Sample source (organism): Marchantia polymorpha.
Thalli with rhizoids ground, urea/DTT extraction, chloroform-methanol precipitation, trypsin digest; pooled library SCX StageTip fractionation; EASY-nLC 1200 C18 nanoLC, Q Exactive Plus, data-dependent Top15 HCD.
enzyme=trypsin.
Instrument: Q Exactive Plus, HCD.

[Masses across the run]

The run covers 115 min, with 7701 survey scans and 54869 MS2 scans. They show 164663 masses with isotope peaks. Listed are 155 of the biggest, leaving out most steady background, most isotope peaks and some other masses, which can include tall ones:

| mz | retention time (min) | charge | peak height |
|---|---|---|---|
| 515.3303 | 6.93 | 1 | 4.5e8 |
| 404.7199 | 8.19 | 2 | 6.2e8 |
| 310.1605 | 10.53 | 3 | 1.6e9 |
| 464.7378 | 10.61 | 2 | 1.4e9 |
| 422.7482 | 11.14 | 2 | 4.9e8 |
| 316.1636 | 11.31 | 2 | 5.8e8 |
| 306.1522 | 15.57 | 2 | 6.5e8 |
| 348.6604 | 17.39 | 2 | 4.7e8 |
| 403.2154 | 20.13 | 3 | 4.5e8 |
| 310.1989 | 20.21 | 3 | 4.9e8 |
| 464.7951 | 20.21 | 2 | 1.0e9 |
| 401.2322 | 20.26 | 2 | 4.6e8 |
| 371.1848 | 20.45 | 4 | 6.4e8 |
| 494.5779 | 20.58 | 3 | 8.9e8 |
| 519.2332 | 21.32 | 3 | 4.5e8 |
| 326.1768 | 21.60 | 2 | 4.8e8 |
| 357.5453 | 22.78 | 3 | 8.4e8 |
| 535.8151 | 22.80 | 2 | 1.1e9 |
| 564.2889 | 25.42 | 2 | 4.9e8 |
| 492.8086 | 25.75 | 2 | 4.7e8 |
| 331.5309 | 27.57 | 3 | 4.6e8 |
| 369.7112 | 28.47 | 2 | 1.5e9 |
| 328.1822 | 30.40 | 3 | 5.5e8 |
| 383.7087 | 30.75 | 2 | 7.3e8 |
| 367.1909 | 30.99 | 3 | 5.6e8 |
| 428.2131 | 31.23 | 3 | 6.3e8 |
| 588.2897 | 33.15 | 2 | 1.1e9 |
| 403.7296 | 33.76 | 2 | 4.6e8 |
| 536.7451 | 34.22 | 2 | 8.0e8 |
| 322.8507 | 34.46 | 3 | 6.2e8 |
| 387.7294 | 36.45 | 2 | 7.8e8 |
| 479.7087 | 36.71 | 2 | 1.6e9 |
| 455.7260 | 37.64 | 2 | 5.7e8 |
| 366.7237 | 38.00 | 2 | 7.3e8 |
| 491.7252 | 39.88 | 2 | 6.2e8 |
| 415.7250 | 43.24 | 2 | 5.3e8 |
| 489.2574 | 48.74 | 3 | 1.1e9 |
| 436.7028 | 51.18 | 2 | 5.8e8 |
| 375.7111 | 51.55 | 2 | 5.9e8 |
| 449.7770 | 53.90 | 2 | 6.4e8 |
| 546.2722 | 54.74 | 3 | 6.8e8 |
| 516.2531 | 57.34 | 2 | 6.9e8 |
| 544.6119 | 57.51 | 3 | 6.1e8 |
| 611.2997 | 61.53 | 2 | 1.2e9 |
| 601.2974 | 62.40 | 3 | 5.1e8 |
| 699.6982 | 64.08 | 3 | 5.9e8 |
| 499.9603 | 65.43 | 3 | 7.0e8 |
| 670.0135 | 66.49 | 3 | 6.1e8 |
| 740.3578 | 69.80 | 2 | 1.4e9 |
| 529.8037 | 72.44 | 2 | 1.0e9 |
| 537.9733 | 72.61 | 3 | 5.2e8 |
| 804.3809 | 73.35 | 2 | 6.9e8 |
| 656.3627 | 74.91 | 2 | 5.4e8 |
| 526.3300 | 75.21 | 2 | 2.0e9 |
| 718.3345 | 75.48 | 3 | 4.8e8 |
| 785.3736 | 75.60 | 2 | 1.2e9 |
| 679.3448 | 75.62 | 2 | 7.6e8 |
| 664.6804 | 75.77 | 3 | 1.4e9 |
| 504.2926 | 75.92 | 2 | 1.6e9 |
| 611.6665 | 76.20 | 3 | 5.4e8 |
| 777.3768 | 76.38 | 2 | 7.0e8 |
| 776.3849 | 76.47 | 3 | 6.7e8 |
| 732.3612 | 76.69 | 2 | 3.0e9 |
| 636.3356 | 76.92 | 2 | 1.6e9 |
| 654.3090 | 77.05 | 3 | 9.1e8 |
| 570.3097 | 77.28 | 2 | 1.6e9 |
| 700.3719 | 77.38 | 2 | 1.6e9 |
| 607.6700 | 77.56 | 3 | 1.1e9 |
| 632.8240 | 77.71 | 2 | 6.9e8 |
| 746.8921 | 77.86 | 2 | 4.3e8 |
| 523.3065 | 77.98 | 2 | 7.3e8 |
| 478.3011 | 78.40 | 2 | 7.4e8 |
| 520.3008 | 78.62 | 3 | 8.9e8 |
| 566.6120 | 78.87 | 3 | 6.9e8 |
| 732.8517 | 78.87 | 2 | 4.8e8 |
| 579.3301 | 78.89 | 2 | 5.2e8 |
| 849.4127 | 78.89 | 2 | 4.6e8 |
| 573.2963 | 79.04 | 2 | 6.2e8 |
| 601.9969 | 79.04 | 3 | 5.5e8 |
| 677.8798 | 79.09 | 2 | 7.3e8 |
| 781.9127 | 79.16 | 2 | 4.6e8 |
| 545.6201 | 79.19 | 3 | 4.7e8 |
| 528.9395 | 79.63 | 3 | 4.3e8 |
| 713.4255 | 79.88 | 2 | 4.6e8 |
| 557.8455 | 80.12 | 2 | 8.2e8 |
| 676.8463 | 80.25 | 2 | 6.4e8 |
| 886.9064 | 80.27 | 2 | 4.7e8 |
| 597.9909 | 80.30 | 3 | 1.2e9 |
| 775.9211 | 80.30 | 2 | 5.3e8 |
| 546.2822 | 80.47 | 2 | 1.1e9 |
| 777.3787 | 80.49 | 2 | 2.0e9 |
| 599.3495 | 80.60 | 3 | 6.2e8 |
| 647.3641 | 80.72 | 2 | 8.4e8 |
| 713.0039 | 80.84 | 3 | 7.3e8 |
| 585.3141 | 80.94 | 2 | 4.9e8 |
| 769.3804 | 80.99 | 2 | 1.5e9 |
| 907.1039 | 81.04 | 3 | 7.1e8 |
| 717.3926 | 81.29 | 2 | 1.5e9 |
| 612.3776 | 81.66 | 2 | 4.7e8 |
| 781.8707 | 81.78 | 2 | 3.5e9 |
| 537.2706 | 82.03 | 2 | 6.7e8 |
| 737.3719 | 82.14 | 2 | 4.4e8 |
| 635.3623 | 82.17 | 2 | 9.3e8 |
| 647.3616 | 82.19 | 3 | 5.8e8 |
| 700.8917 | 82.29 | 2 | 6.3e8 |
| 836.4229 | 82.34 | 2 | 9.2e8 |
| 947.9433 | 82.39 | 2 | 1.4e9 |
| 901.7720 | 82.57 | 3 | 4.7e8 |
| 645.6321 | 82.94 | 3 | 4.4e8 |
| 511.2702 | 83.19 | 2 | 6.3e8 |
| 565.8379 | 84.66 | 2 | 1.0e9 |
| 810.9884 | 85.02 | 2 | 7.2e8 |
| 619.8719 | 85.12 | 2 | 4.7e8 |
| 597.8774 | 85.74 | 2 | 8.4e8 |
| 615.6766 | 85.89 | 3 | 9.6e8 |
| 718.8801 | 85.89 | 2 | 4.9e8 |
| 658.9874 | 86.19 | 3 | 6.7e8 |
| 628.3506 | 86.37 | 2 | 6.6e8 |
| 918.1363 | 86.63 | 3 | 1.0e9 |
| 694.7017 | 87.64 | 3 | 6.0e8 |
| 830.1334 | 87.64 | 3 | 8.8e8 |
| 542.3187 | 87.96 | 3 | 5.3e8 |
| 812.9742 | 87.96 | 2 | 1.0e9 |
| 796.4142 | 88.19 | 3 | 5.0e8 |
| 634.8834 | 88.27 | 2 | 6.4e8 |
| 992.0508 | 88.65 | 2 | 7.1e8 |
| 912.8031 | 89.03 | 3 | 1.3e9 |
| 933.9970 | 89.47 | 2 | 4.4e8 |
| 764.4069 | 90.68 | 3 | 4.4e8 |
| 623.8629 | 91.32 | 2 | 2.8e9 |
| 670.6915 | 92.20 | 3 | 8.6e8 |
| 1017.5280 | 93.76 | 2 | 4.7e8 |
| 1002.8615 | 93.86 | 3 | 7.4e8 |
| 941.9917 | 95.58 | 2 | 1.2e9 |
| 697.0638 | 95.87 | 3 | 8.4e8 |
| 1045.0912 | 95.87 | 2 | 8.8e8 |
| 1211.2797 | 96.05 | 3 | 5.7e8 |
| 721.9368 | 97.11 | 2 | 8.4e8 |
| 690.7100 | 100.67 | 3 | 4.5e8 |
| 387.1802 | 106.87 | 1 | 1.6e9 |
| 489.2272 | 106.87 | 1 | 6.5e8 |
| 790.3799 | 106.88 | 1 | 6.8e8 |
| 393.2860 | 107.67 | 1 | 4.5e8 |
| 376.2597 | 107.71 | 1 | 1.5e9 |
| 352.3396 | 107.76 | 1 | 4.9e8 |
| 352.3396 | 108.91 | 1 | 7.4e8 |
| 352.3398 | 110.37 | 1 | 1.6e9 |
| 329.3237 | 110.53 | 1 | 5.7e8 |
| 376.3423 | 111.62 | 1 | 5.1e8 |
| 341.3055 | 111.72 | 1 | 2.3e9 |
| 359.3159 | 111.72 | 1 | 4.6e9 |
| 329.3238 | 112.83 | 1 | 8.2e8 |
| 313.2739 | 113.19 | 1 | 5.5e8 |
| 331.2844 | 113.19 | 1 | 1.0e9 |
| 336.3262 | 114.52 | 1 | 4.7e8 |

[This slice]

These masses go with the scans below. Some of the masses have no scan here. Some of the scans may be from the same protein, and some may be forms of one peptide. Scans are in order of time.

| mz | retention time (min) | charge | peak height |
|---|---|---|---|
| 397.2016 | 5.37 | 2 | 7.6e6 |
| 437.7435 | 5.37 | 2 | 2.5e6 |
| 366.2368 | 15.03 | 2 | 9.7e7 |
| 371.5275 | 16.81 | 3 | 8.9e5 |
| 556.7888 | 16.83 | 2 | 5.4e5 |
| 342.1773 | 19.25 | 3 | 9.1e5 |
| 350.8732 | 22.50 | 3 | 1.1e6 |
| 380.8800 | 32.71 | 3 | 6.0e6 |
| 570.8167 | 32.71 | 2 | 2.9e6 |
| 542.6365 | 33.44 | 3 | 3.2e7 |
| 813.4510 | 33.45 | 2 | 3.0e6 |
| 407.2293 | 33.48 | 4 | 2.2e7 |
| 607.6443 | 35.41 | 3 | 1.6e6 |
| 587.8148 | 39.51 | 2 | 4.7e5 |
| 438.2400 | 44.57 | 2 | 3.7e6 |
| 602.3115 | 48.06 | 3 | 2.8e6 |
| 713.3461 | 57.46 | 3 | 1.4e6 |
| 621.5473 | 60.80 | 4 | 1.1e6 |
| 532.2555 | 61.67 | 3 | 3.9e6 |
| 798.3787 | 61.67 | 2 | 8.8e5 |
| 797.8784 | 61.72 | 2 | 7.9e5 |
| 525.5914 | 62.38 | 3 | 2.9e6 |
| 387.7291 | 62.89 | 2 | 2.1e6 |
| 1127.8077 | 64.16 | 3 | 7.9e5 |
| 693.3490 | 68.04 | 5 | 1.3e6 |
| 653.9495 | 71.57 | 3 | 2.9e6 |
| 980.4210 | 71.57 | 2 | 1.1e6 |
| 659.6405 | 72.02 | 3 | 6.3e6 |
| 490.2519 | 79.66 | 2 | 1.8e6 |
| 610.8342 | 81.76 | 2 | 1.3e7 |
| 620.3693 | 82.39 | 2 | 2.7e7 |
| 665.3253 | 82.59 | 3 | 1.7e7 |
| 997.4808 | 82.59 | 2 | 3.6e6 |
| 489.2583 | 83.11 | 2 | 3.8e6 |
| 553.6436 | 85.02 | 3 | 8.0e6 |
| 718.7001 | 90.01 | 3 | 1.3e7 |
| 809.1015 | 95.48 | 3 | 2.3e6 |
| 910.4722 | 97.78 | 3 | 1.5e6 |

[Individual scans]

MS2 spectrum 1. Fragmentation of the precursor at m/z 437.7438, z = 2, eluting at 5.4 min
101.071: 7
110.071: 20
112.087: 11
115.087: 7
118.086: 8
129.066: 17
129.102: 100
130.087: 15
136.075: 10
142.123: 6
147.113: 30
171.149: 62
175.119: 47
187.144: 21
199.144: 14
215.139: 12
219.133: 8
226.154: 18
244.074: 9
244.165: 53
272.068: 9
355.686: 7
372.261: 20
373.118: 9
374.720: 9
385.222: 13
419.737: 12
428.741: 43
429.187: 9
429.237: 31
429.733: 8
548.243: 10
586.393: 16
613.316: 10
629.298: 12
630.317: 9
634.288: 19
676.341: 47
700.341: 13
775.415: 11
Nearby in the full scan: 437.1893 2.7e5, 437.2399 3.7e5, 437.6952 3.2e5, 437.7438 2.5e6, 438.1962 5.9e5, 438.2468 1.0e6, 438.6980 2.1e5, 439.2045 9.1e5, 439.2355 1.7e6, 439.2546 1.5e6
Best candidate: VVYQHTK (confidence 75%); or VVQQWSK (confidence 20%)
The fragments do not clearly separate these candidates.
From: Uncharacterized protein (AXG93_773s1350, A0A176WCD0), if the peptide is right
Fragment assignments for the leading candidate:
101.071 → imm. Q
110.071 → imm. H
129.102 → y1-H2O
130.087 → y1-NH3
136.075 → imm. Y
147.113 → y1
171.149 → a2
199.144 → b2
355.686 → b6-H2O++
385.222 → y3
428.741 → precursor-H2O++
429.187 → int YQH
676.341 → y5
775.415 → y6

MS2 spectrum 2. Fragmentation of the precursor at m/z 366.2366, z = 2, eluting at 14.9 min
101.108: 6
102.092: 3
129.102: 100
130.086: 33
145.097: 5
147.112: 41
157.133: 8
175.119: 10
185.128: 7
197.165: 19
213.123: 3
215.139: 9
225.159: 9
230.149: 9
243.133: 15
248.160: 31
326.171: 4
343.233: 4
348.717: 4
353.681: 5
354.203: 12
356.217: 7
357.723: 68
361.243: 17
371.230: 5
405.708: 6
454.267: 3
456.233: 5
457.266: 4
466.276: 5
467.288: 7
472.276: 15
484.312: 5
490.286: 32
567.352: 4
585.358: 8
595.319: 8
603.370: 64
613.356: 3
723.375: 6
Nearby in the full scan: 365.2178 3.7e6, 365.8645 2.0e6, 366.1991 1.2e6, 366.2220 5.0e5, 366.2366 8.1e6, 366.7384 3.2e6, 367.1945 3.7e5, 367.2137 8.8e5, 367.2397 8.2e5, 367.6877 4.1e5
Best candidate: unassigned

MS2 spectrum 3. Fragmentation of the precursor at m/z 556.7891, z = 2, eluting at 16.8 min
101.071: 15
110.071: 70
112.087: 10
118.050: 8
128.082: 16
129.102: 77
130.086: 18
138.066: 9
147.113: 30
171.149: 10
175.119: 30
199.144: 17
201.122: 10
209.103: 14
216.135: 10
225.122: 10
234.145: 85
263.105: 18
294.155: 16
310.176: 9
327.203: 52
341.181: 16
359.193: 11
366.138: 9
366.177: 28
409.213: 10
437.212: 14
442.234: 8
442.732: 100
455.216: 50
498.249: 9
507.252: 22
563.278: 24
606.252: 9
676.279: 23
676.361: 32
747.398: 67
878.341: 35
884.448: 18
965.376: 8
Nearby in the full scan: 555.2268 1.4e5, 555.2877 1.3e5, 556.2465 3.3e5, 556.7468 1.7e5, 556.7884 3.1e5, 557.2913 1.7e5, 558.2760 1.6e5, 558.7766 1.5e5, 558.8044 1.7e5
Best candidate: VEHALTESAR (confidence 99%)
From: a variant or close relative of Protein ROOT HAIR DEFECTIVE 3 homolog (Mp_1g14480, A0AAF6AQ49)
Fragment assignments:
110.071 → imm. H
112.087 → imm. R-NH3
175.119 → y1
201.122 → a2
209.103 → int HA
366.177 → b3
437.212 → b4
442.732 → y8++
498.249 → y9-H2O++
507.252 → y9++
563.278 → y5
676.361 → y6
747.398 → y7
884.448 → y8

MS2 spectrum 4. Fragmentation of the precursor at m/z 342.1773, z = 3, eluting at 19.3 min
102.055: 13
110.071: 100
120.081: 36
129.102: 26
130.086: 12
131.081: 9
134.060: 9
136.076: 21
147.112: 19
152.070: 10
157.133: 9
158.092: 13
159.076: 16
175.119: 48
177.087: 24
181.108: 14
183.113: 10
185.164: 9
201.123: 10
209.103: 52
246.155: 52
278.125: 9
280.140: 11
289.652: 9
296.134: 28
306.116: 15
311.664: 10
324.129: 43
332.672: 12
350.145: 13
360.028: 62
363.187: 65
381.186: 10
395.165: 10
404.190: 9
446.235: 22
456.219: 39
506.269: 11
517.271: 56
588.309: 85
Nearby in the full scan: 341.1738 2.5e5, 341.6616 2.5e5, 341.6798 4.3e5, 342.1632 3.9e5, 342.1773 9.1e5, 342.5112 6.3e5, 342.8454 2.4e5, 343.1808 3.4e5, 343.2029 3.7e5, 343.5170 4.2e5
Best candidate: LDAHAAAEAR (confidence 99%)
From: Hyccin (AXG93_167s1220, A0A176WPQ9)
Fragment assignments:
102.055 → imm. E
110.071 → imm. H
158.092 → y1-NH3
175.119 → y1
181.108 → int AH-CO
201.123 → a2
209.103 → int AH
246.155 → y2
280.140 → int AHA
324.129 → int DAH
363.187 → y7++
381.186 → b8-H2O++
395.165 → int DAHA
446.235 → y4
456.219 → y9++
517.271 → y5
588.309 → y6

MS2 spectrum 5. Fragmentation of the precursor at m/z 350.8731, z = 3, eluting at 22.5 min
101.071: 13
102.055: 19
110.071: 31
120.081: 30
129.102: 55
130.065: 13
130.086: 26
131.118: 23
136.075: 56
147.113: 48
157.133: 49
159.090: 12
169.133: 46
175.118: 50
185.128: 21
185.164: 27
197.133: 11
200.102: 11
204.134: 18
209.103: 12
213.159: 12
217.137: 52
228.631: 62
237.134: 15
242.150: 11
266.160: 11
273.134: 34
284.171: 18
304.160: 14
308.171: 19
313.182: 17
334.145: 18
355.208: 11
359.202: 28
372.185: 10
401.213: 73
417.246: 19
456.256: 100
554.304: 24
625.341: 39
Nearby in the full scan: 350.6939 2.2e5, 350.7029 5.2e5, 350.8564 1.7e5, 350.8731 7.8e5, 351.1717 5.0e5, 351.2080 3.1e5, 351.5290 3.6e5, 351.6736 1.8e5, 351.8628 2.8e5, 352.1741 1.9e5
Best candidate: LQALAAQAHK (confidence 99%)
From: a variant or close relative of Protein ROOT HAIR DEFECTIVE 3 homolog (Mp_1g14480, A0AAF6AQ49)
Fragment assignments:
101.071 → imm. Q
110.071 → imm. H
129.102 → y1-H2O
130.086 → y1-NH3
147.113 → y1
242.150 → b2
266.160 → y2-H2O
284.171 → y2
355.208 → y3
554.304 → y5
625.341 → y6

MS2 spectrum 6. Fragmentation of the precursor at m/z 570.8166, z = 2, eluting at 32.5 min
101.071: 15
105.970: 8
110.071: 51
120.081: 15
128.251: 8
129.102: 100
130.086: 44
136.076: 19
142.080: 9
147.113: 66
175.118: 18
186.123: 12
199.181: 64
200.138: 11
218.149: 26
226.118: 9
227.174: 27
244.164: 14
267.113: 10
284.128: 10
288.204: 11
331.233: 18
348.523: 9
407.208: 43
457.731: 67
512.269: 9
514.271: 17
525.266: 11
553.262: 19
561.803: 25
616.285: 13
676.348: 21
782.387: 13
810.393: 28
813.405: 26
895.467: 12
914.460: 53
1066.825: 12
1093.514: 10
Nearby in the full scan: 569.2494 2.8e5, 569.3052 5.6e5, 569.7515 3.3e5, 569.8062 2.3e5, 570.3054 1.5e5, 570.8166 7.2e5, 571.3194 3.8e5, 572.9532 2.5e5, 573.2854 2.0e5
Best candidate: LLTHETDIAK (confidence 99%)
From: Protein ROOT HAIR DEFECTIVE 3 homolog (Mp_1g14480, A0AAF6AQ49)
Fragment assignments:
110.071 → imm. H
129.102 → y1-H2O
130.086 → y1-NH3
147.113 → y1
199.181 → a2
200.138 → y2-H2O
218.149 → y2
227.174 → b2
331.233 → y3
407.208 → y7++
457.731 → y8++
514.271 → y9++
561.803 → precursor-H2O++
676.348 → y6
810.393 → b7
813.405 → y7
914.460 → y8

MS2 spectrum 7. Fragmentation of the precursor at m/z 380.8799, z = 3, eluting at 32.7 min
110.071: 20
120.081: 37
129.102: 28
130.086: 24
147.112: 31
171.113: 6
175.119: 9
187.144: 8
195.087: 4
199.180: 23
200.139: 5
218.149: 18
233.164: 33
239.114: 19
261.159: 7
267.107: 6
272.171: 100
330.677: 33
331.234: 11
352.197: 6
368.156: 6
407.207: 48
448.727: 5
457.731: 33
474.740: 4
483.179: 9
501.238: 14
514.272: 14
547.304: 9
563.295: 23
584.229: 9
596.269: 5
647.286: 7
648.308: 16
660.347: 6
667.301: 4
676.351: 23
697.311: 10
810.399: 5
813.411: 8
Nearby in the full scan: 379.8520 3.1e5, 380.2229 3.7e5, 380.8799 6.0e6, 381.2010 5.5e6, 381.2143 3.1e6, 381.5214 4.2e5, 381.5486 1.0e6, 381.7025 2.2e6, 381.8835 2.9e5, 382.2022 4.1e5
Same neutral mass as scan 6, in a different charge state and at about the same time. Shared peaks include that scan's y1, y2, y3, y6, y7, y7++, y8++ and y9++.
Best candidate: LLTHETDIAK (confidence 99%)
From: Protein ROOT HAIR DEFECTIVE 3 homolog (Mp_1g14480, A0AAF6AQ49)
Fragment assignments:
110.071 → imm. H
129.102 → y1-H2O
130.086 → y1-NH3
147.112 → y1
199.180 → a2
200.139 → y2-H2O
218.149 → y2
331.234 → y3
352.197 → int LTH
368.156 → int THE
407.207 → y7++
448.727 → y8-H2O++
457.731 → y8++
483.179 → int HETD
514.272 → y9++
547.304 → y5
676.351 → y6
810.399 → b7
813.411 → y7

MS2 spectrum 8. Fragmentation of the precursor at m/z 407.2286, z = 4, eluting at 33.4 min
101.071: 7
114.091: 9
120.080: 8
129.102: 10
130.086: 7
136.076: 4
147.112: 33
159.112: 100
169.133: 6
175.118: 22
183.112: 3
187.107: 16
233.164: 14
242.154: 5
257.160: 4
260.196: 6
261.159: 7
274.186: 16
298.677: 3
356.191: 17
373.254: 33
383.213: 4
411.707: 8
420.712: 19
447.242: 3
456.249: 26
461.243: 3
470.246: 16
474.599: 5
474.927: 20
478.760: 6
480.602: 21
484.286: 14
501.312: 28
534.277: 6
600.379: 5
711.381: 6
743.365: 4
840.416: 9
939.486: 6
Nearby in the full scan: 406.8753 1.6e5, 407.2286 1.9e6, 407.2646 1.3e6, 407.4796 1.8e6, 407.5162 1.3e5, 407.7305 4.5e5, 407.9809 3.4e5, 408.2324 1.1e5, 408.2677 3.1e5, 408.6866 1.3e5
Best candidate: SVPVRKDDEVQVVR (confidence 90%)
From: KOW domain-containing protein (AXG93_3256s1440, A0A176VK13)
Fragment assignments:
101.071 → imm. Q
159.112 → a2
175.118 → y1
187.107 → b2
257.160 → y2-NH3
274.186 → y2
373.254 → y3
383.213 → b7-NH3++
480.602 → y12+++
484.286 → y4-NH3
501.312 → y4
600.379 → y5
711.381 → int PVRKDD

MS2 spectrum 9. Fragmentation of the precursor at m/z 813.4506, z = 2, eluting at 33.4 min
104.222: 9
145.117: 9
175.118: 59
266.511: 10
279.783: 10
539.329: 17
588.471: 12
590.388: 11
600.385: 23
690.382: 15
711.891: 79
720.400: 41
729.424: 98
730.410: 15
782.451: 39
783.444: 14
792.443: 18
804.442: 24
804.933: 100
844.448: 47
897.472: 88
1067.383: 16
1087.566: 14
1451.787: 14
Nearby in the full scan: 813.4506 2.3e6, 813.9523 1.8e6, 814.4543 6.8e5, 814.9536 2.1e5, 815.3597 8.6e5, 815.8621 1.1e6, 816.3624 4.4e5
Best candidate: SVPVRKDDEVQVVR (confidence 90%)
From: KOW domain-containing protein (AXG93_3256s1440, A0A176VK13)
Fragment assignments:
175.118 → y1
539.329 → b5
600.385 → y5
711.891 → y12-NH3++
720.400 → y12++
729.424 → y6
782.451 → b7
804.442 → precursor-H2O++
804.933 → precursor-NH3++
844.448 → y7
897.472 → b8
1087.566 → y9
1451.787 → b13

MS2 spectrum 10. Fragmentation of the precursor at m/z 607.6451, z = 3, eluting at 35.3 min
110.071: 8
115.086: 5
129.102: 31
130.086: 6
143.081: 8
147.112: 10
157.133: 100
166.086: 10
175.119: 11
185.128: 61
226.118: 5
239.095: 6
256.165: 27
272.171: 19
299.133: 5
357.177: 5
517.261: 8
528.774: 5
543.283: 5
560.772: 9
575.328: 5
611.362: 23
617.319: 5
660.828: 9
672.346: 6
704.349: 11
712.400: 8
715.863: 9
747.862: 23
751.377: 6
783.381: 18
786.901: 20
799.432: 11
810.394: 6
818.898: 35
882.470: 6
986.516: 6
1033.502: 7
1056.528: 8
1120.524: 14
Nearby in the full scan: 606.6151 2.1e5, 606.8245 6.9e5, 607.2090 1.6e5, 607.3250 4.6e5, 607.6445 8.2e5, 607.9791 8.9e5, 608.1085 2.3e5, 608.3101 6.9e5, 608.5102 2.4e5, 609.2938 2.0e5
Best candidate: AIAASSSLSSM[Oxidation]STPNKPR (confidence 99%)
From: Hyccin (AXG93_167s1220, A0A176WPQ9)
Fragment assignments:
115.086 → int AA-CO
143.081 → int AA
157.133 → a2
175.119 → y1
185.128 → b2
256.165 → b3
272.171 → y2
517.261 → y9++
528.774 → y10-CH4SO++
560.772 → y10++
611.362 → y5
617.319 → y11++
660.828 → y12++
672.346 → y13-CH4SO++
704.349 → y13++
712.400 → y6
715.863 → y14-CH4SO++
747.862 → y14++
751.377 → y15-CH4SO++
783.381 → y15++
786.901 → y16-CH4SO++
799.432 → y7
810.394 → y16-NH3++
818.898 → y16++
1033.502 → y9
1120.524 → y10

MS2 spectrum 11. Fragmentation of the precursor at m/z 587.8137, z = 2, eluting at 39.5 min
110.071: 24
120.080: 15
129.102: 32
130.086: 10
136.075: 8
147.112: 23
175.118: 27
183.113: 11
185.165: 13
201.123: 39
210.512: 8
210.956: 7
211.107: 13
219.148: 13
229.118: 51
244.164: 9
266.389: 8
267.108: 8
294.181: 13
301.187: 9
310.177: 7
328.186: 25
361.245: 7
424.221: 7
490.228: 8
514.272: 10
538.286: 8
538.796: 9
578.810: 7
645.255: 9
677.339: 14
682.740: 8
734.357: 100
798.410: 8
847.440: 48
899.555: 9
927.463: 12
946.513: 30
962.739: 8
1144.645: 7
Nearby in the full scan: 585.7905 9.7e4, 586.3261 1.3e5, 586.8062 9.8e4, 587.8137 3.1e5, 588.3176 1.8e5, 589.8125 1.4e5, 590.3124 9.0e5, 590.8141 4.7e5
Best candidate: EVVIGYTTHR (confidence 99%)
From: Uncharacterized protein (AXG93_1762s1040, A0A176W9D2)
Fragment assignments:
110.071 → imm. H
136.075 → imm. Y
175.118 → y1
201.123 → a2
211.107 → b2-H2O
229.118 → b2
310.177 → b3-H2O
328.186 → b3
424.221 → y7++
514.272 → y4
578.810 → precursor-H2O++
677.339 → y5
734.357 → y6
847.440 → y7
946.513 → y8

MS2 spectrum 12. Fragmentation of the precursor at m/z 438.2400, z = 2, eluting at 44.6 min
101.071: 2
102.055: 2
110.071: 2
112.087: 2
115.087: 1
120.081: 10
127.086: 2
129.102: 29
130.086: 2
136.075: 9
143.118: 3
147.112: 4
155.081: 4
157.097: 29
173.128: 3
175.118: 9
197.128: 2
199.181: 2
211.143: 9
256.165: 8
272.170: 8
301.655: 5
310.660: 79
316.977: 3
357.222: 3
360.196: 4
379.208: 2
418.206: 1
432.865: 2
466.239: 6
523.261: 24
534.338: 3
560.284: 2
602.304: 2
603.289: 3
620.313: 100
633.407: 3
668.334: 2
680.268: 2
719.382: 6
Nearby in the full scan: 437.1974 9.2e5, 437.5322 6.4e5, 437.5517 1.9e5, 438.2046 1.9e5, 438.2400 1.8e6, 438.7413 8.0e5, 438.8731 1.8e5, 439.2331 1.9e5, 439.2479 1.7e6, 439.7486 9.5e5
Best candidate: GVVPGSGFR (confidence 99%)
From: Protein ROOT HAIR DEFECTIVE 3 homolog (Mp_1g14480, A0AAF6AQ49)
Fragment assignments:
112.087 → imm. R-NH3
120.081 → imm. F
127.086 → int PG-CO
129.102 → a2
155.081 → int PG
157.097 → b2
175.118 → y1
197.128 → int VP
256.165 → b3
301.655 → y6-H2O++
310.660 → y6++
360.196 → y7++
379.208 → y3
466.239 → y4
523.261 → y5
602.304 → y6-H2O
603.289 → y6-NH3
620.313 → y6
719.382 → y7

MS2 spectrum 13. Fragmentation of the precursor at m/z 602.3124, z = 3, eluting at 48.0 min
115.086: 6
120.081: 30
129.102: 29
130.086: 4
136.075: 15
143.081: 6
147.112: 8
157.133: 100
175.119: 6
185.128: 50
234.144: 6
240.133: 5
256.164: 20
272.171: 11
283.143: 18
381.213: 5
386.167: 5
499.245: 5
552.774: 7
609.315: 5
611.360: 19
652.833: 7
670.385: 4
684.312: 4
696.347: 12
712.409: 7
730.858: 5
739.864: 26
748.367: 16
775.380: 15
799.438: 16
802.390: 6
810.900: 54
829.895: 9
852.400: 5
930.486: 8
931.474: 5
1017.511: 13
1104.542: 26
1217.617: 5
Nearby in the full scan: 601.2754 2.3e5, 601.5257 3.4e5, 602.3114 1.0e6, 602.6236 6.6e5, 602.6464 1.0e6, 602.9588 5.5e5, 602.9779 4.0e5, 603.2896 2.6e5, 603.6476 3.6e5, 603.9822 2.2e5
Compared with scan 10, this peptide measures about 16.00 Da lighter. Shared peaks include scan 10's b2, b3, y1, y2, y5, y6 and y7. Shifted by that mass, divided by the ion's charge: that scan's y9 to 1017.511, y10 to 1104.542, y10++ to 552.774, y11++ to 609.315, y12++ to 652.833.
Best candidate: AIAASSSLSSMSTPNKPR (confidence 99%)
From: Hyccin (AXG93_167s1220, A0A176WPQ9)
Fragment assignments:
115.086 → int AA-CO
143.081 → int AA
157.133 → a2
175.119 → y1
185.128 → b2
256.164 → b3
272.171 → y2
552.774 → y10++
609.315 → y11++
611.360 → y5
652.833 → y12++
696.347 → y13++
712.409 → y6
730.858 → y14-H2O++
739.864 → y14++
775.380 → y15++
799.438 → y7
802.390 → y16-NH3++
810.900 → y16++
930.486 → y8
1017.511 → y9
1104.542 → y10
1217.617 → y11

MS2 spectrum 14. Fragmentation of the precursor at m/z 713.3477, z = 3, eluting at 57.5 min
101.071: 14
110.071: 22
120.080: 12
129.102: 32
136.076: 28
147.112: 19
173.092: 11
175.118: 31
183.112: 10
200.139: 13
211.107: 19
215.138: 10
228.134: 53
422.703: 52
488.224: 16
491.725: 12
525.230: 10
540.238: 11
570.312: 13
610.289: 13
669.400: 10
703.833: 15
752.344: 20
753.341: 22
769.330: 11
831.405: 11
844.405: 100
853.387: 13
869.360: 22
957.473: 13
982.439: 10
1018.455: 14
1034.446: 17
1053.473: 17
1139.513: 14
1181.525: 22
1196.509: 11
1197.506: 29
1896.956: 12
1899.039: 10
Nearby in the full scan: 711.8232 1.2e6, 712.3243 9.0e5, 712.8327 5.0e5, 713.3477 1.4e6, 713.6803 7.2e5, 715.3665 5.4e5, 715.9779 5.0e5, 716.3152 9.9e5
Best candidate: TATHEAEELAQIPHSNAYR (confidence 99%)
From: Citrate synthase (AXG93_2024s1190, A0A176VMK4)
Fragment assignments:
101.071 → imm. Q
110.071 → imm. H
136.076 → imm. Y
173.092 → b2
175.118 → y1
422.703 → y7++
491.725 → b9++
540.238 → b5
610.289 → y5
844.405 → y7
869.360 → b8
957.473 → y8
982.439 → b9
1053.473 → b10
1181.525 → b11

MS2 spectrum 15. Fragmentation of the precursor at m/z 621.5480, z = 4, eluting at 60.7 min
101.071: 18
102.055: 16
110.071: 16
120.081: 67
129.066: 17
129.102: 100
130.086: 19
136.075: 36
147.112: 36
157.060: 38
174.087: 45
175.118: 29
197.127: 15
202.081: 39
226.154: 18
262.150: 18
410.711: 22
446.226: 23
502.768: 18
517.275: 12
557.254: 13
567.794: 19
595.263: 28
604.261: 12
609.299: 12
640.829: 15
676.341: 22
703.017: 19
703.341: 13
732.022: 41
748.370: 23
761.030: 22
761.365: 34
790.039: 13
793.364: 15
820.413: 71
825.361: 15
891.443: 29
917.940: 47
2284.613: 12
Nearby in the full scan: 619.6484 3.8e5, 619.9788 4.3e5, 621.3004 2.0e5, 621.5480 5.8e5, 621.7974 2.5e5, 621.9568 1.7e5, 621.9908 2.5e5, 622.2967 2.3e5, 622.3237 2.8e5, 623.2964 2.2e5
Best candidate: NSSSGSKPEAADAFEIAPKPC[Carbamidomethyl]YR via the M+1 peak (confidence 99%)
From: Uncharacterized protein (AXG93_1762s1040, A0A176W9D2)
Fragment assignments:
102.055 → imm. E
120.081 → imm. F
136.075 → imm. Y
174.087 → a2
175.118 → y1
202.081 → b2
226.154 → int KP
410.711 → y6++
446.226 → y7++
502.768 → y8++
595.263 → y4
640.829 → y10++
676.341 → y11++
703.017 → y19+++
732.022 → y20+++
761.030 → y21+++
761.365 → y21+++ iso1
790.039 → y22+++
820.413 → y6
891.443 → y7
917.940 → y16++

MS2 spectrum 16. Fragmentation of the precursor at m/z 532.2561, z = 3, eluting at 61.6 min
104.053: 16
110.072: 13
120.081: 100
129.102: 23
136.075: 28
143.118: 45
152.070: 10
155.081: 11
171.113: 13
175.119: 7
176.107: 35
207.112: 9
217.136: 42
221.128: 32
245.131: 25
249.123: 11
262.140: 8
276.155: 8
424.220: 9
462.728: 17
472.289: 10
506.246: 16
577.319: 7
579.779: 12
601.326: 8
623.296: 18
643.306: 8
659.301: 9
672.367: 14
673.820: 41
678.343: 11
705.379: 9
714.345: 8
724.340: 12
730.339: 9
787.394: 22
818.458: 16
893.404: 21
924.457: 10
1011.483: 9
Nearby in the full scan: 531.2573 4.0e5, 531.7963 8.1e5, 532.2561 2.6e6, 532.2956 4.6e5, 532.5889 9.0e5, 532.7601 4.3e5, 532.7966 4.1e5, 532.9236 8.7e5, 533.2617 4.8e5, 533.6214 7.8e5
Best candidate: FTTSFSHDAESLPR (confidence 99%)
From: Protein ROOT HAIR DEFECTIVE 3 homolog (Mp_1g14480, A0AAF6AQ49)
Fragment assignments:
110.072 → imm. H
120.081 → imm. F
175.119 → y1
221.128 → a2
249.123 → b2
462.728 → y8++
472.289 → y4
506.246 → y9++
579.779 → y10++
601.326 → y5
623.296 → y11++
672.367 → y6
673.820 → y12++
724.340 → y13++
787.394 → y7
924.457 → y8
1011.483 → y9

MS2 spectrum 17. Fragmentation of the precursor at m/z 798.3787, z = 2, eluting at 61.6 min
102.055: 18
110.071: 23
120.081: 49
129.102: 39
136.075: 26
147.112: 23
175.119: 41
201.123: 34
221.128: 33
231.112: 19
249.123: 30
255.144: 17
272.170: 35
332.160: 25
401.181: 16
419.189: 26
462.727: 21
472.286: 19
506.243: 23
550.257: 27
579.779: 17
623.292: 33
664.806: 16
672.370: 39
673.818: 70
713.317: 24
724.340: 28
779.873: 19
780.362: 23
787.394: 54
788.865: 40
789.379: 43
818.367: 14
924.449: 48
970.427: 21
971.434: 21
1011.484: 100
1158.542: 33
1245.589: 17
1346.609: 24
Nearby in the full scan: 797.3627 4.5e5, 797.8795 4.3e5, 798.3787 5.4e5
Best candidate: FTTSFSHDAESLPR via the M+1 peak (confidence 99%)
From: Protein ROOT HAIR DEFECTIVE 3 homolog (Mp_1g14480, A0AAF6AQ49)
Fragment assignments:
102.055 → imm. E
110.071 → imm. H
120.081 → imm. F
175.119 → y1
201.123 → int SL
221.128 → a2
231.112 → b2-H2O
249.123 → b2
255.144 → y2-NH3
272.170 → y2
332.160 → b3-H2O
419.189 → b4-H2O
462.727 → y8++
472.286 → y4
506.243 → y9++
579.779 → y10++
623.292 → y11++
664.806 → y12-H2O++
672.370 → y6
673.818 → y12++
724.340 → y13++
787.394 → y7
788.865 → precursor-H2O++
789.379 → precursor-NH3++
924.449 → y8
1011.484 → y9
1158.542 → y10
1245.589 → y11
1346.609 → y12

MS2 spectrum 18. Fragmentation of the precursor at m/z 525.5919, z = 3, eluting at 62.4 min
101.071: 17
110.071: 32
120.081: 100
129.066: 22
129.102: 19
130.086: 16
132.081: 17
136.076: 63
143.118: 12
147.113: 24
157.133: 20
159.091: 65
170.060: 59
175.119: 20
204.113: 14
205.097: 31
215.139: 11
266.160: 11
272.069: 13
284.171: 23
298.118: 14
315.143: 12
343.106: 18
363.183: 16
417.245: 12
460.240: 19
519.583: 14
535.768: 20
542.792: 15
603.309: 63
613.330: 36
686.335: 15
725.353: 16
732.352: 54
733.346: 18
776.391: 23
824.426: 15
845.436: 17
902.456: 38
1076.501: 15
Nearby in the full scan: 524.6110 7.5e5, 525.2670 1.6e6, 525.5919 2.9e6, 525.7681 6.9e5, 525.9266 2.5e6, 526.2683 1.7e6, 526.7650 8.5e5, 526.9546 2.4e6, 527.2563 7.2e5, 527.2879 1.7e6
Best candidate: WQALGDQYSLEHK (confidence 99%)
From: Thiaminase-2/PQQC domain-containing protein (AXG93_3911s1280, A0A176W5G4)
Fragment assignments:
101.071 → imm. Q
110.071 → imm. H
129.102 → y1-H2O
130.086 → y1-NH3
136.076 → imm. Y
147.113 → y1
159.091 → imm. W
266.160 → y2-H2O
284.171 → y2
298.118 → b2-NH3
315.143 → b2
519.583 → precursor-H2O+++
613.330 → y5
686.335 → y12-NH3++
776.391 → y6
1076.501 → y9

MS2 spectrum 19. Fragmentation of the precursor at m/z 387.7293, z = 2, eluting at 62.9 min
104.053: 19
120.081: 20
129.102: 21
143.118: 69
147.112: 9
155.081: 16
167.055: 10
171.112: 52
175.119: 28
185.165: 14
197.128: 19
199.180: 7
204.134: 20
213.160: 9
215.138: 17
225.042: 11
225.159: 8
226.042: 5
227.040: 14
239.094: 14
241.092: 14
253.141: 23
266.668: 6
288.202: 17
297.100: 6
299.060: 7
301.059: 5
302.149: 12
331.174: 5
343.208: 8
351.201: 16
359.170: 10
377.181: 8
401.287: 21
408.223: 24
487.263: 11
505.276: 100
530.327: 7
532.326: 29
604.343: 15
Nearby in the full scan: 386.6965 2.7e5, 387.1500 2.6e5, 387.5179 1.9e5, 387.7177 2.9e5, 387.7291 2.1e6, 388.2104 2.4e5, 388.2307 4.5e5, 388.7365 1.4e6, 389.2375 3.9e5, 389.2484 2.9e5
Best candidate: GLVPGFGK (confidence 99%)
From: Protein ROOT HAIR DEFECTIVE 3 homolog (Mp_1g14480, A0AAF6AQ49)
Fragment assignments:
120.081 → imm. F
129.102 → y1-H2O
143.118 → a2
147.112 → y1
155.081 → int PG
171.112 → b2
185.165 → int LV-CO
197.128 → int VP
204.134 → y2
213.160 → int LV
253.141 → y5++
302.149 → int PGF
351.201 → y3
359.170 → int PGFG
408.223 → y4
505.276 → y5
604.343 → y6

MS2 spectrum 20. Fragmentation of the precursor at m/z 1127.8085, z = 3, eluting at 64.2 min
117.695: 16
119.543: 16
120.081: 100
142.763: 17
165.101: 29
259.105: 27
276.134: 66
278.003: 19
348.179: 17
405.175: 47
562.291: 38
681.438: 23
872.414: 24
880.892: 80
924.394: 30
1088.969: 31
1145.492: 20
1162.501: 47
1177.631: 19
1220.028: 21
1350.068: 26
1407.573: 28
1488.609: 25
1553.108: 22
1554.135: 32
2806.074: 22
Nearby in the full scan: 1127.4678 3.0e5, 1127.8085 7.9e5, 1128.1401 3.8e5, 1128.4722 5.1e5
Best candidate: FQEYDMQDFSQNSPSENSTSQGSSHGGSSVR via the M+1 peak (confidence 90%)
From: Protein ROOT HAIR DEFECTIVE 3 homolog (Mp_1g14480, A0AAF6AQ49)
Fragment assignments:
120.081 → imm. F
259.105 → b2-NH3
276.134 → b2
405.175 → b3
562.291 → y6
880.892 → y18++
924.394 → y19++
1088.969 → y22++
1162.501 → y23++
1220.028 → y24++
1488.609 → y28++
1553.108 → y29++

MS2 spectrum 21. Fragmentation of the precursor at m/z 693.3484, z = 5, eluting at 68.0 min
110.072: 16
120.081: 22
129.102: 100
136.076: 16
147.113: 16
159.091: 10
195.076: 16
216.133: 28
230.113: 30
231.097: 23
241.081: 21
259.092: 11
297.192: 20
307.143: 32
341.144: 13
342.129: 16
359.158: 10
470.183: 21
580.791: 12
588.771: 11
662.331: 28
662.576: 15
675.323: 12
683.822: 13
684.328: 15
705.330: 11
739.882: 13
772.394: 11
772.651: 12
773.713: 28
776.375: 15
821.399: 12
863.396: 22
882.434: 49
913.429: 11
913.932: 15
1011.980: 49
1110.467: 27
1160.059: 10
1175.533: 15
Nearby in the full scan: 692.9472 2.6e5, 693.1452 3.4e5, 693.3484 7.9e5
Best candidate: unassigned

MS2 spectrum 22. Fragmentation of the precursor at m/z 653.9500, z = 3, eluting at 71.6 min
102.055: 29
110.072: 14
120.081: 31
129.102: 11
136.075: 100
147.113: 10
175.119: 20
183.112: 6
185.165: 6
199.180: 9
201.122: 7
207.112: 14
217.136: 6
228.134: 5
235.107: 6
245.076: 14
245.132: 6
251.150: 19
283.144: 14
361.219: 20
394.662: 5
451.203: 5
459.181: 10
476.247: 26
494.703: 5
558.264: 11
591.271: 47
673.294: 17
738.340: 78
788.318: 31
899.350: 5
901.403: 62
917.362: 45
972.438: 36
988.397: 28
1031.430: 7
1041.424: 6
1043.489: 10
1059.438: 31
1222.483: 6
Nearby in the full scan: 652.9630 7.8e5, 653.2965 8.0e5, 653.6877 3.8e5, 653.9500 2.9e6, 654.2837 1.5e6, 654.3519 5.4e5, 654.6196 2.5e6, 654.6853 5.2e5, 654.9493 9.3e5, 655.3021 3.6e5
Best candidate: HLSGYDDEAAYFDDSVR (confidence 99%)
From: Protein ROOT HAIR DEFECTIVE 3 homolog (Mp_1g14480, A0AAF6AQ49)
Fragment assignments:
102.055 → imm. E
110.072 → imm. H
120.081 → imm. F
136.075 → imm. Y
175.119 → y1
183.112 → int LS-H2O
201.122 → int LS
207.112 → int AY-CO
235.107 → int AY
245.076 → int DE
251.150 → b2
361.219 → y3
394.662 → b7++
451.203 → y7++
459.181 → b8++
476.247 → y4
494.703 → b9++
558.264 → b5
591.271 → y5
673.294 → b6
738.340 → y6
788.318 → b7
899.350 → b8-H2O
901.403 → y7
917.362 → b8
972.438 → y8
988.397 → b9
1041.424 → b10-H2O
1059.438 → b10

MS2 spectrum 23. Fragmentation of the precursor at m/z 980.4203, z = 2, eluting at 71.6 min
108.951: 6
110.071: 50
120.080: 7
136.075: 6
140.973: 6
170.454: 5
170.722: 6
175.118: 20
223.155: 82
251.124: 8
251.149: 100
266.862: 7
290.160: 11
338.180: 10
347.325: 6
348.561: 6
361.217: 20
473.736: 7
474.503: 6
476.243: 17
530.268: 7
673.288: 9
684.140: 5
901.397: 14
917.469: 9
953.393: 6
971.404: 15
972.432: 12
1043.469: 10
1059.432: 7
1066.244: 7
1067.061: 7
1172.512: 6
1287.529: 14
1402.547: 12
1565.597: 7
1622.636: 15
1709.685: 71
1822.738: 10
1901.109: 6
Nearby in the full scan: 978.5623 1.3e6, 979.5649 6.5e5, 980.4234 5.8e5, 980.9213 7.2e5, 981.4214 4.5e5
Same neutral mass as scan 22, at another charge and at about the same time. The peaks in common include scan 22's b2, b6, b10, y1, y3, y4, y7 and y8.
Best candidate: HLSGYDDEAAYFDDSVR (confidence 99%)
From: Protein ROOT HAIR DEFECTIVE 3 homolog (Mp_1g14480, A0AAF6AQ49)
Fragment assignments:
110.071 → imm. H
120.080 → imm. F
136.075 → imm. Y
175.118 → y1
223.155 → a2
251.149 → b2
338.180 → b3
361.217 → y3
476.243 → y4
673.288 → b6
901.397 → y7
971.404 → precursor-H2O++
972.432 → y8
1043.469 → y9
1059.432 → b10
1172.512 → y10
1287.529 → y11
1402.547 → y12
1622.636 → y14
1709.685 → y15
1822.738 → y16

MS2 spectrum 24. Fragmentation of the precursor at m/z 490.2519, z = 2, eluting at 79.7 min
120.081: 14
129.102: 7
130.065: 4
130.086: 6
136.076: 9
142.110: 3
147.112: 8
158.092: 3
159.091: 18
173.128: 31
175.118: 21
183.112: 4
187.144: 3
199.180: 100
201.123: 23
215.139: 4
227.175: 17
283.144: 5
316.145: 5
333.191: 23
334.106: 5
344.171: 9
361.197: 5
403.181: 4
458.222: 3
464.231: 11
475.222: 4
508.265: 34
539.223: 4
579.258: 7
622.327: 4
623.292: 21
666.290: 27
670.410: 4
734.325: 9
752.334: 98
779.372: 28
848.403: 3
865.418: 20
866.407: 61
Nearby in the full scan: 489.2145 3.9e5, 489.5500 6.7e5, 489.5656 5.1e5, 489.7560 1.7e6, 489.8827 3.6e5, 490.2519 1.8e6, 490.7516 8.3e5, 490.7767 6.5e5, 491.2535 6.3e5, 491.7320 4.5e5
Best candidate: ISISDMWK (confidence 99%)
From: Protein ROOT HAIR DEFECTIVE 3 homolog (Mp_1g14480, A0AAF6AQ49)
Fragment assignments:
129.102 → y1-H2O
130.086 → y1-NH3
147.112 → y1
159.091 → imm. W
173.128 → a2
183.112 → b2-H2O
201.123 → b2
333.191 → y2
334.106 → int SDM
403.181 → int SISD
464.231 → y3
579.258 → y4
666.290 → y5
779.372 → y6
848.403 → y7-H2O
866.407 → y7

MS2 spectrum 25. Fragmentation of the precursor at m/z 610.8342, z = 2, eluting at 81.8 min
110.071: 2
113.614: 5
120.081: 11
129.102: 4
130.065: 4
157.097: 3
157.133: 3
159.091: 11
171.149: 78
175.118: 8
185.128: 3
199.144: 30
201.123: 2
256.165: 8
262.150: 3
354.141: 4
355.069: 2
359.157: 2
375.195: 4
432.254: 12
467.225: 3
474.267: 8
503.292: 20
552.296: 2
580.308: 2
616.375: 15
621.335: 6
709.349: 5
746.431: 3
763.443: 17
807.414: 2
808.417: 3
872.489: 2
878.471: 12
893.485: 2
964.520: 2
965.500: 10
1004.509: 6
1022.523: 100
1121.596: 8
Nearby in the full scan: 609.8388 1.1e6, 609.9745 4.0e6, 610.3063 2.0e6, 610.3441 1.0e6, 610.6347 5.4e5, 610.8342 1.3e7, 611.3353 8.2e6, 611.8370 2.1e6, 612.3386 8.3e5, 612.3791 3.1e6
Best candidate: VVGSDFLAGLSR (confidence 99%)
From: Thiaminase-2/PQQC domain-containing protein (AXG93_3911s1280, A0A176W5G4)
Fragment assignments:
120.081 → imm. F
129.102 → int VG-CO
157.097 → int VG
157.133 → int LA-CO
171.149 → a2
175.118 → y1
185.128 → int LA
199.144 → b2
201.123 → int LS
256.165 → b3
262.150 → y2
359.157 → int VGSD
432.254 → y4
503.292 → y5
552.296 → y11-H2O++
616.375 → y6
763.443 → y7
878.471 → y8
965.500 → y9
1004.509 → y10-H2O
1022.523 → y10
1121.596 → y11

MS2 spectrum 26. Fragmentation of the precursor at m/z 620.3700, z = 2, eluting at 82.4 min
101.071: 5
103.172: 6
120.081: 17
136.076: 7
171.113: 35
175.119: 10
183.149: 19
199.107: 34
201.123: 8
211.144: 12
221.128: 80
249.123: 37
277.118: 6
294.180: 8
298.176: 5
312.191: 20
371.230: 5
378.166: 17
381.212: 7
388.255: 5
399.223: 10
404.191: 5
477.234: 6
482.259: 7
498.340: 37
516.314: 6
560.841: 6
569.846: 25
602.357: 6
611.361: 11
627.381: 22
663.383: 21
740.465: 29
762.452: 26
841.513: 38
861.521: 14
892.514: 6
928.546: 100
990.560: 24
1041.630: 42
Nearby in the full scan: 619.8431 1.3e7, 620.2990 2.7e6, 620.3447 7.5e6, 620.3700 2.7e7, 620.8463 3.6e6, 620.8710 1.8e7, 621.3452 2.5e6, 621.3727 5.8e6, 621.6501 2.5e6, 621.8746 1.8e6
Best candidate: TPLSTLEPILR (confidence 99%)
From: Protein ROOT HAIR DEFECTIVE 3 homolog (Mp_1g14480, A0AAF6AQ49)
Fragment assignments:
171.113 → a2
175.119 → y1
183.149 → int PL-CO
199.107 → b2
201.123 → int LS
211.144 → int PL
294.180 → b3-H2O
298.176 → int PLS
312.191 → b3
371.230 → a4
381.212 → b4-H2O
399.223 → b4
482.259 → b5-H2O
498.340 → y4
560.841 → y10-H2O++
569.846 → y10++
611.361 → precursor-H2O++
627.381 → y5
740.465 → y6
841.513 → y7
928.546 → y8
1041.630 → y9
Further peaks fit a co-eluting peptide: TFEVVFQQLK (2+, m/z 619.84): b2 249.123, b3 378.166, y3 388.255, b4 477.234, y4 516.314, y5 663.383, y6 762.452, y7 861.521, y8 990.560

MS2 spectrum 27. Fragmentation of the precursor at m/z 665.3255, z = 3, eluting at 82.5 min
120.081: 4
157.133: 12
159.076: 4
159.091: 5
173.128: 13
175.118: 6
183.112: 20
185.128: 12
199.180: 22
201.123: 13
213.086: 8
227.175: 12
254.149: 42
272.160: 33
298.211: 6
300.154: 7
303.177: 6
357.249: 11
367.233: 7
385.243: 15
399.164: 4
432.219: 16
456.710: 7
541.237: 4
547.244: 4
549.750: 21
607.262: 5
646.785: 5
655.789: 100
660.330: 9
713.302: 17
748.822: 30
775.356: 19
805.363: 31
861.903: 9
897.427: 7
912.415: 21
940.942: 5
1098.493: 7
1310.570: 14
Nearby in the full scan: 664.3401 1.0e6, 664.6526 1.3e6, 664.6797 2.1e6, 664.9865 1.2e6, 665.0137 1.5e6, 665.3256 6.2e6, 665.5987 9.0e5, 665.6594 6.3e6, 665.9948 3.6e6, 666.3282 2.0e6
Best candidate: LSALLADPDWHDLDEGAR (confidence 99%)
From: Protein ROOT HAIR DEFECTIVE 3 homolog (Mp_1g14480, A0AAF6AQ49)
Fragment assignments:
157.133 → int AL-CO
159.076 → int SA
159.091 → imm. W
173.128 → a2
175.118 → y1
183.112 → b2-H2O
185.128 → int AL
199.180 → int LL-CO
201.123 → b2
213.086 → int DP
227.175 → int LL
254.149 → b3-H2O
272.160 → b3
298.211 → int ALL
300.154 → int LAD
303.177 → y3
357.249 → a4
367.233 → b4-H2O
385.243 → b4
399.164 → int PDW
432.219 → y4
456.710 → y8++
541.237 → y9-NH3++
547.244 → y5
549.750 → y9++
607.262 → y10++
646.785 → y11-H2O++
655.789 → y11++
660.330 → y6
713.302 → y12++
748.822 → y13++
775.356 → y7
805.363 → y14++
861.903 → y15++
897.427 → y16++
912.415 → y8
940.942 → y17++
1098.493 → y9
1310.570 → y11

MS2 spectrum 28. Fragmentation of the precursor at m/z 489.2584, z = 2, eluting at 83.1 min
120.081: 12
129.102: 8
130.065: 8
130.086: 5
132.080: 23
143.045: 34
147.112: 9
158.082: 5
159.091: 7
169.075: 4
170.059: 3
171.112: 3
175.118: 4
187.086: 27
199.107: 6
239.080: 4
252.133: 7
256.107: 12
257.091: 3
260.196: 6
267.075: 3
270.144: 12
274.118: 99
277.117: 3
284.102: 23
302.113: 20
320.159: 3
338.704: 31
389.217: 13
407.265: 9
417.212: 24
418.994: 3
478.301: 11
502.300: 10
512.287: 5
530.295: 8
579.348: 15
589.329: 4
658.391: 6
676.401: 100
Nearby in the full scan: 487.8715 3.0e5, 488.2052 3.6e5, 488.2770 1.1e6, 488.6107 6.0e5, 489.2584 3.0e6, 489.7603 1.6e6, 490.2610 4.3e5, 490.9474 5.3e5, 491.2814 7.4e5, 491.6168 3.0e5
Best candidate: DWPTAFLK (confidence 99%)
From: Mitochondrial import receptor subunit TOM7 homolog (Mp_3g23620, A0AAF6B417)
Fragment assignments:
120.081 → imm. F
129.102 → y1-H2O
130.086 → y1-NH3
147.112 → y1
159.091 → imm. W
171.112 → int PT-CO
199.107 → int PT
252.133 → int PTA-H2O
260.196 → y2
270.144 → int PTA
274.118 → a2
284.102 → b2-H2O
302.113 → b2
320.159 → int TAF
338.704 → y6++
407.265 → y3
417.212 → int PTAF
478.301 → y4
530.295 → int PTAFL
579.348 → y5
658.391 → y6-H2O
676.401 → y6

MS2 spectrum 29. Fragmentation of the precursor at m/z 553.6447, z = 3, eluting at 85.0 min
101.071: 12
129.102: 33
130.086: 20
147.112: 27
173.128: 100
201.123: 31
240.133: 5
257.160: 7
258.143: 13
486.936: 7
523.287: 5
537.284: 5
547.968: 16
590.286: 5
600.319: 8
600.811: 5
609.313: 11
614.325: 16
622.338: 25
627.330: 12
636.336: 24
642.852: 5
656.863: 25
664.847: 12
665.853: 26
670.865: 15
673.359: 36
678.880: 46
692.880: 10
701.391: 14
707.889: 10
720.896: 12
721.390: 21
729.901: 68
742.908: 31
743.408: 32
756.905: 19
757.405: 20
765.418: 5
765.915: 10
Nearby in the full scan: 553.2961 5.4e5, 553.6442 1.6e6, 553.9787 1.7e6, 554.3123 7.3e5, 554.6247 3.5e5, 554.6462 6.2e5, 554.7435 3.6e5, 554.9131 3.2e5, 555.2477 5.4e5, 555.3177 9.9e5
Best candidate: no reliable match

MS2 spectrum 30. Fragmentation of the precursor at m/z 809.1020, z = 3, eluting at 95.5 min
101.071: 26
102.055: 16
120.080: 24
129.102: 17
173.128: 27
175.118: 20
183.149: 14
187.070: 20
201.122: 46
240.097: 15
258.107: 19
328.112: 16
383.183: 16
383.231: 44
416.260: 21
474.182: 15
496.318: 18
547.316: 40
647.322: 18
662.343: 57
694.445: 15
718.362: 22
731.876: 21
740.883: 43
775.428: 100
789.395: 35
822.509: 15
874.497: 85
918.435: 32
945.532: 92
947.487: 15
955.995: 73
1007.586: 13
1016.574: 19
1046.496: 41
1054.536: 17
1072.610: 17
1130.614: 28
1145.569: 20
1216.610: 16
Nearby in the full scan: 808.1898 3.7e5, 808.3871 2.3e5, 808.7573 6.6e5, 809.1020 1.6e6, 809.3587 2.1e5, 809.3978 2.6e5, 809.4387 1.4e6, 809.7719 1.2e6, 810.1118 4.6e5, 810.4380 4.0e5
Best candidate: ESEQPIKELLQNAAVIDAITSR (confidence 90%)
From: Hyccin (AXG93_167s1220, A0A176WPQ9)
Fragment assignments:
101.071 → imm. Q
102.055 → a1
175.118 → y1
187.070 → int DA
240.097 → int EQ-H2O
258.107 → int EQ
328.112 → b3-H2O
474.182 → b4
547.316 → y5
662.343 → y6
694.445 → int PIKELL
731.876 → b13-H2O++
740.883 → b13++
775.428 → y7
874.497 → y8
945.532 → y9
1016.574 → y10
1054.536 → b9
1130.614 → y11

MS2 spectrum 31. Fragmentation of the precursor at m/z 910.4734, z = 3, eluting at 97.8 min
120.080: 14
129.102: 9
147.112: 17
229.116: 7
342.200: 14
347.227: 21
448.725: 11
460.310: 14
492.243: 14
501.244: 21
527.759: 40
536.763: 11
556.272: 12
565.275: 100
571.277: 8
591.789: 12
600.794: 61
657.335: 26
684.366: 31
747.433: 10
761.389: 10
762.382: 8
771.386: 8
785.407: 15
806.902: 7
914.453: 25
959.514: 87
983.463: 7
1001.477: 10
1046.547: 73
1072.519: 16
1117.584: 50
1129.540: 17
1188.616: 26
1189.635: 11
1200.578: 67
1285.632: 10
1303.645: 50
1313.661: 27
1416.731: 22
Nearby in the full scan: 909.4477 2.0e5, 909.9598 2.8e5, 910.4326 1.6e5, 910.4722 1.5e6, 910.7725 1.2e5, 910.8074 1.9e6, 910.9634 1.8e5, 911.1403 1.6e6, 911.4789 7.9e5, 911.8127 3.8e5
Best candidate: RVEDALTESAGALLDAASPDTWLSLK (confidence 99%)
From: Protein ROOT HAIR DEFECTIVE 3 homolog (Mp_1g14480, A0AAF6AQ49)
Fragment assignments:
120.080 → b2-NH3++
129.102 → y1-H2O
147.112 → y1
229.116 → int VE
342.200 → int LLD
347.227 → y3
448.725 → b8-H2O++
460.310 → y4
492.243 → b9-H2O++
501.244 → b9++
527.759 → b10-H2O++
536.763 → b10++
556.272 → b11-H2O++
565.275 → b11++
571.277 → b5
591.789 → b12-H2O++
600.794 → b12++
657.335 → b13++
684.366 → b6
747.433 → y6
762.382 → b15-H2O++
771.386 → b15++
785.407 → b7
806.902 → b16++
914.453 → b8
959.514 → y8
983.463 → b9-H2O
1001.477 → b9
1046.547 → y9
1072.519 → b10
1117.584 → y10
1129.540 → b11
1188.616 → y11
1200.578 → b12
1285.632 → y12-H2O
1303.645 → y12
1313.661 → b13
1416.731 → y13

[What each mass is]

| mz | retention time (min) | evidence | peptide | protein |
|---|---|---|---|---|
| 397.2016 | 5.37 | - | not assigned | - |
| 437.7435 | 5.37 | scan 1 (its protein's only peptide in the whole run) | VVYQHTK (uncertain) | Uncharacterized protein (A0A176WCD0), if the peptide is right (rests on one peptide) |
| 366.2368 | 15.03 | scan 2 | not assigned | - |
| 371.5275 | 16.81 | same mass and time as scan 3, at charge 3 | VEHALTESAR | a variant or close relative of Protein ROOT HAIR DEFECTIVE 3 homolog (A0AAF6AQ49) |
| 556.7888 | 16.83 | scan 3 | VEHALTESAR | a variant or close relative of Protein ROOT HAIR DEFECTIVE 3 homolog (A0AAF6AQ49) |
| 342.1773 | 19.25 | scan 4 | LDAHAAAEAR | Hyccin (A0A176WPQ9) |
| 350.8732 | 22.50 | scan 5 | LQALAAQAHK | a variant or close relative of Protein ROOT HAIR DEFECTIVE 3 homolog (A0AAF6AQ49) |
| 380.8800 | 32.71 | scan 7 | LLTHETDIAK | Protein ROOT HAIR DEFECTIVE 3 homolog (A0AAF6AQ49) |
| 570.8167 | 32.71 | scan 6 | LLTHETDIAK | Protein ROOT HAIR DEFECTIVE 3 homolog (A0AAF6AQ49) |
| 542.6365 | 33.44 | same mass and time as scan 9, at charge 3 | SVPVRKDDEVQVVR | KOW domain-containing protein (A0A176VK13) |
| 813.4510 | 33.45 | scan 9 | SVPVRKDDEVQVVR | KOW domain-containing protein (A0A176VK13) |
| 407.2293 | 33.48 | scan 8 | SVPVRKDDEVQVVR | KOW domain-containing protein (A0A176VK13) |
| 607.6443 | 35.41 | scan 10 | AIAASSSLSSM[Oxidation]STPNKPR | Hyccin (A0A176WPQ9) |
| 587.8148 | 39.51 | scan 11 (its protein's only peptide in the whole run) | EVVIGYTTHR | Uncharacterized protein (A0A176W9D2) (rests on one peptide) |
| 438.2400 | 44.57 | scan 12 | GVVPGSGFR | Protein ROOT HAIR DEFECTIVE 3 homolog (A0AAF6AQ49) |
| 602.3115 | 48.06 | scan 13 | AIAASSSLSSMSTPNKPR | Hyccin (A0A176WPQ9) |
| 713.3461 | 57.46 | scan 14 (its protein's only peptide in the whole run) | TATHEAEELAQIPHSNAYR | Citrate synthase (A0A176VMK4) (rests on one peptide) |
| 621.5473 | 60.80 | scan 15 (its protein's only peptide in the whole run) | NSSSGSKPEAADAFEIAPKPC[Carbamidomethyl]YR via the M+1 peak | Uncharacterized protein (A0A176W9D2) (rests on one peptide) |
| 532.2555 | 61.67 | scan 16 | FTTSFSHDAESLPR | Protein ROOT HAIR DEFECTIVE 3 homolog (A0AAF6AQ49) |
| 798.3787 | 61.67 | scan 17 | FTTSFSHDAESLPR via the M+1 peak | Protein ROOT HAIR DEFECTIVE 3 homolog (A0AAF6AQ49) |
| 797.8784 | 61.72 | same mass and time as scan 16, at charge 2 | FTTSFSHDAESLPR | Protein ROOT HAIR DEFECTIVE 3 homolog (A0AAF6AQ49) |
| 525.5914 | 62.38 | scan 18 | WQALGDQYSLEHK | Thiaminase-2/PQQC domain-containing protein (A0A176W5G4) |
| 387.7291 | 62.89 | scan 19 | GLVPGFGK | Protein ROOT HAIR DEFECTIVE 3 homolog (A0AAF6AQ49) |
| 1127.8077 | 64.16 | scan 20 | FQEYDMQDFSQNSPSENSTSQGSSHGGSSVR via the M+1 peak | Protein ROOT HAIR DEFECTIVE 3 homolog (A0AAF6AQ49) |
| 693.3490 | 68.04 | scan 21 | not assigned | - |
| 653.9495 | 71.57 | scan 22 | HLSGYDDEAAYFDDSVR | Protein ROOT HAIR DEFECTIVE 3 homolog (A0AAF6AQ49) |
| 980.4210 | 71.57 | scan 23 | HLSGYDDEAAYFDDSVR | Protein ROOT HAIR DEFECTIVE 3 homolog (A0AAF6AQ49) |
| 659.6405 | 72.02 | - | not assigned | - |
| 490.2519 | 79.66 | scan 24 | ISISDMWK | Protein ROOT HAIR DEFECTIVE 3 homolog (A0AAF6AQ49) |
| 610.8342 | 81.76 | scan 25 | VVGSDFLAGLSR | Thiaminase-2/PQQC domain-containing protein (A0A176W5G4) |
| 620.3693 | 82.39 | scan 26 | TPLSTLEPILR | Protein ROOT HAIR DEFECTIVE 3 homolog (A0AAF6AQ49) |
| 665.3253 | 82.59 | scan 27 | LSALLADPDWHDLDEGAR | Protein ROOT HAIR DEFECTIVE 3 homolog (A0AAF6AQ49) |
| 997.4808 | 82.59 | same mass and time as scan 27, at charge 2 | LSALLADPDWHDLDEGAR | Protein ROOT HAIR DEFECTIVE 3 homolog (A0AAF6AQ49) |
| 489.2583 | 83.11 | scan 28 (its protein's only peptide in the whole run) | DWPTAFLK | Mitochondrial import receptor subunit TOM7 homolog (A0AAF6B417) (rests on one peptide) |
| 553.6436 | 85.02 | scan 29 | not assigned | - |
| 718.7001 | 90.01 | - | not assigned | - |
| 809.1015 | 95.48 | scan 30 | ESEQPIKELLQNAAVIDAITSR | Hyccin (A0A176WPQ9) |
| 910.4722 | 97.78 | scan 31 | RVEDALTESAGALLDAASPDTWLSLK | Protein ROOT HAIR DEFECTIVE 3 homolog (A0AAF6AQ49) |

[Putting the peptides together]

- Scans 3, 5, 6, 7, 12, 16, 17, 19, 20, 22, 23, 24, 26, 27 and 31: 12 peptides of Protein ROOT HAIR DEFECTIVE 3 homolog (Mp_1g14480, A0AAF6AQ49) or of its close relatives.
- Scans 4, 10, 13 and 30: 3 peptides of Hyccin (AXG93_167s1220, A0A176WPQ9). These scans cover residues 44-65 and 391-418 of its 427 residues.
- Scans 11 and 15: 2 peptides of Uncharacterized protein (AXG93_1762s1040, A0A176W9D2). These scans cover residues 6-15 and 144-166 of its 472 residues.
- Scans 18 and 25: 2 peptides of Thiaminase-2/PQQC domain-containing protein (AXG93_3911s1280, A0A176W5G4). These scans cover residues 443-455 and 495-506 of its 729 residues.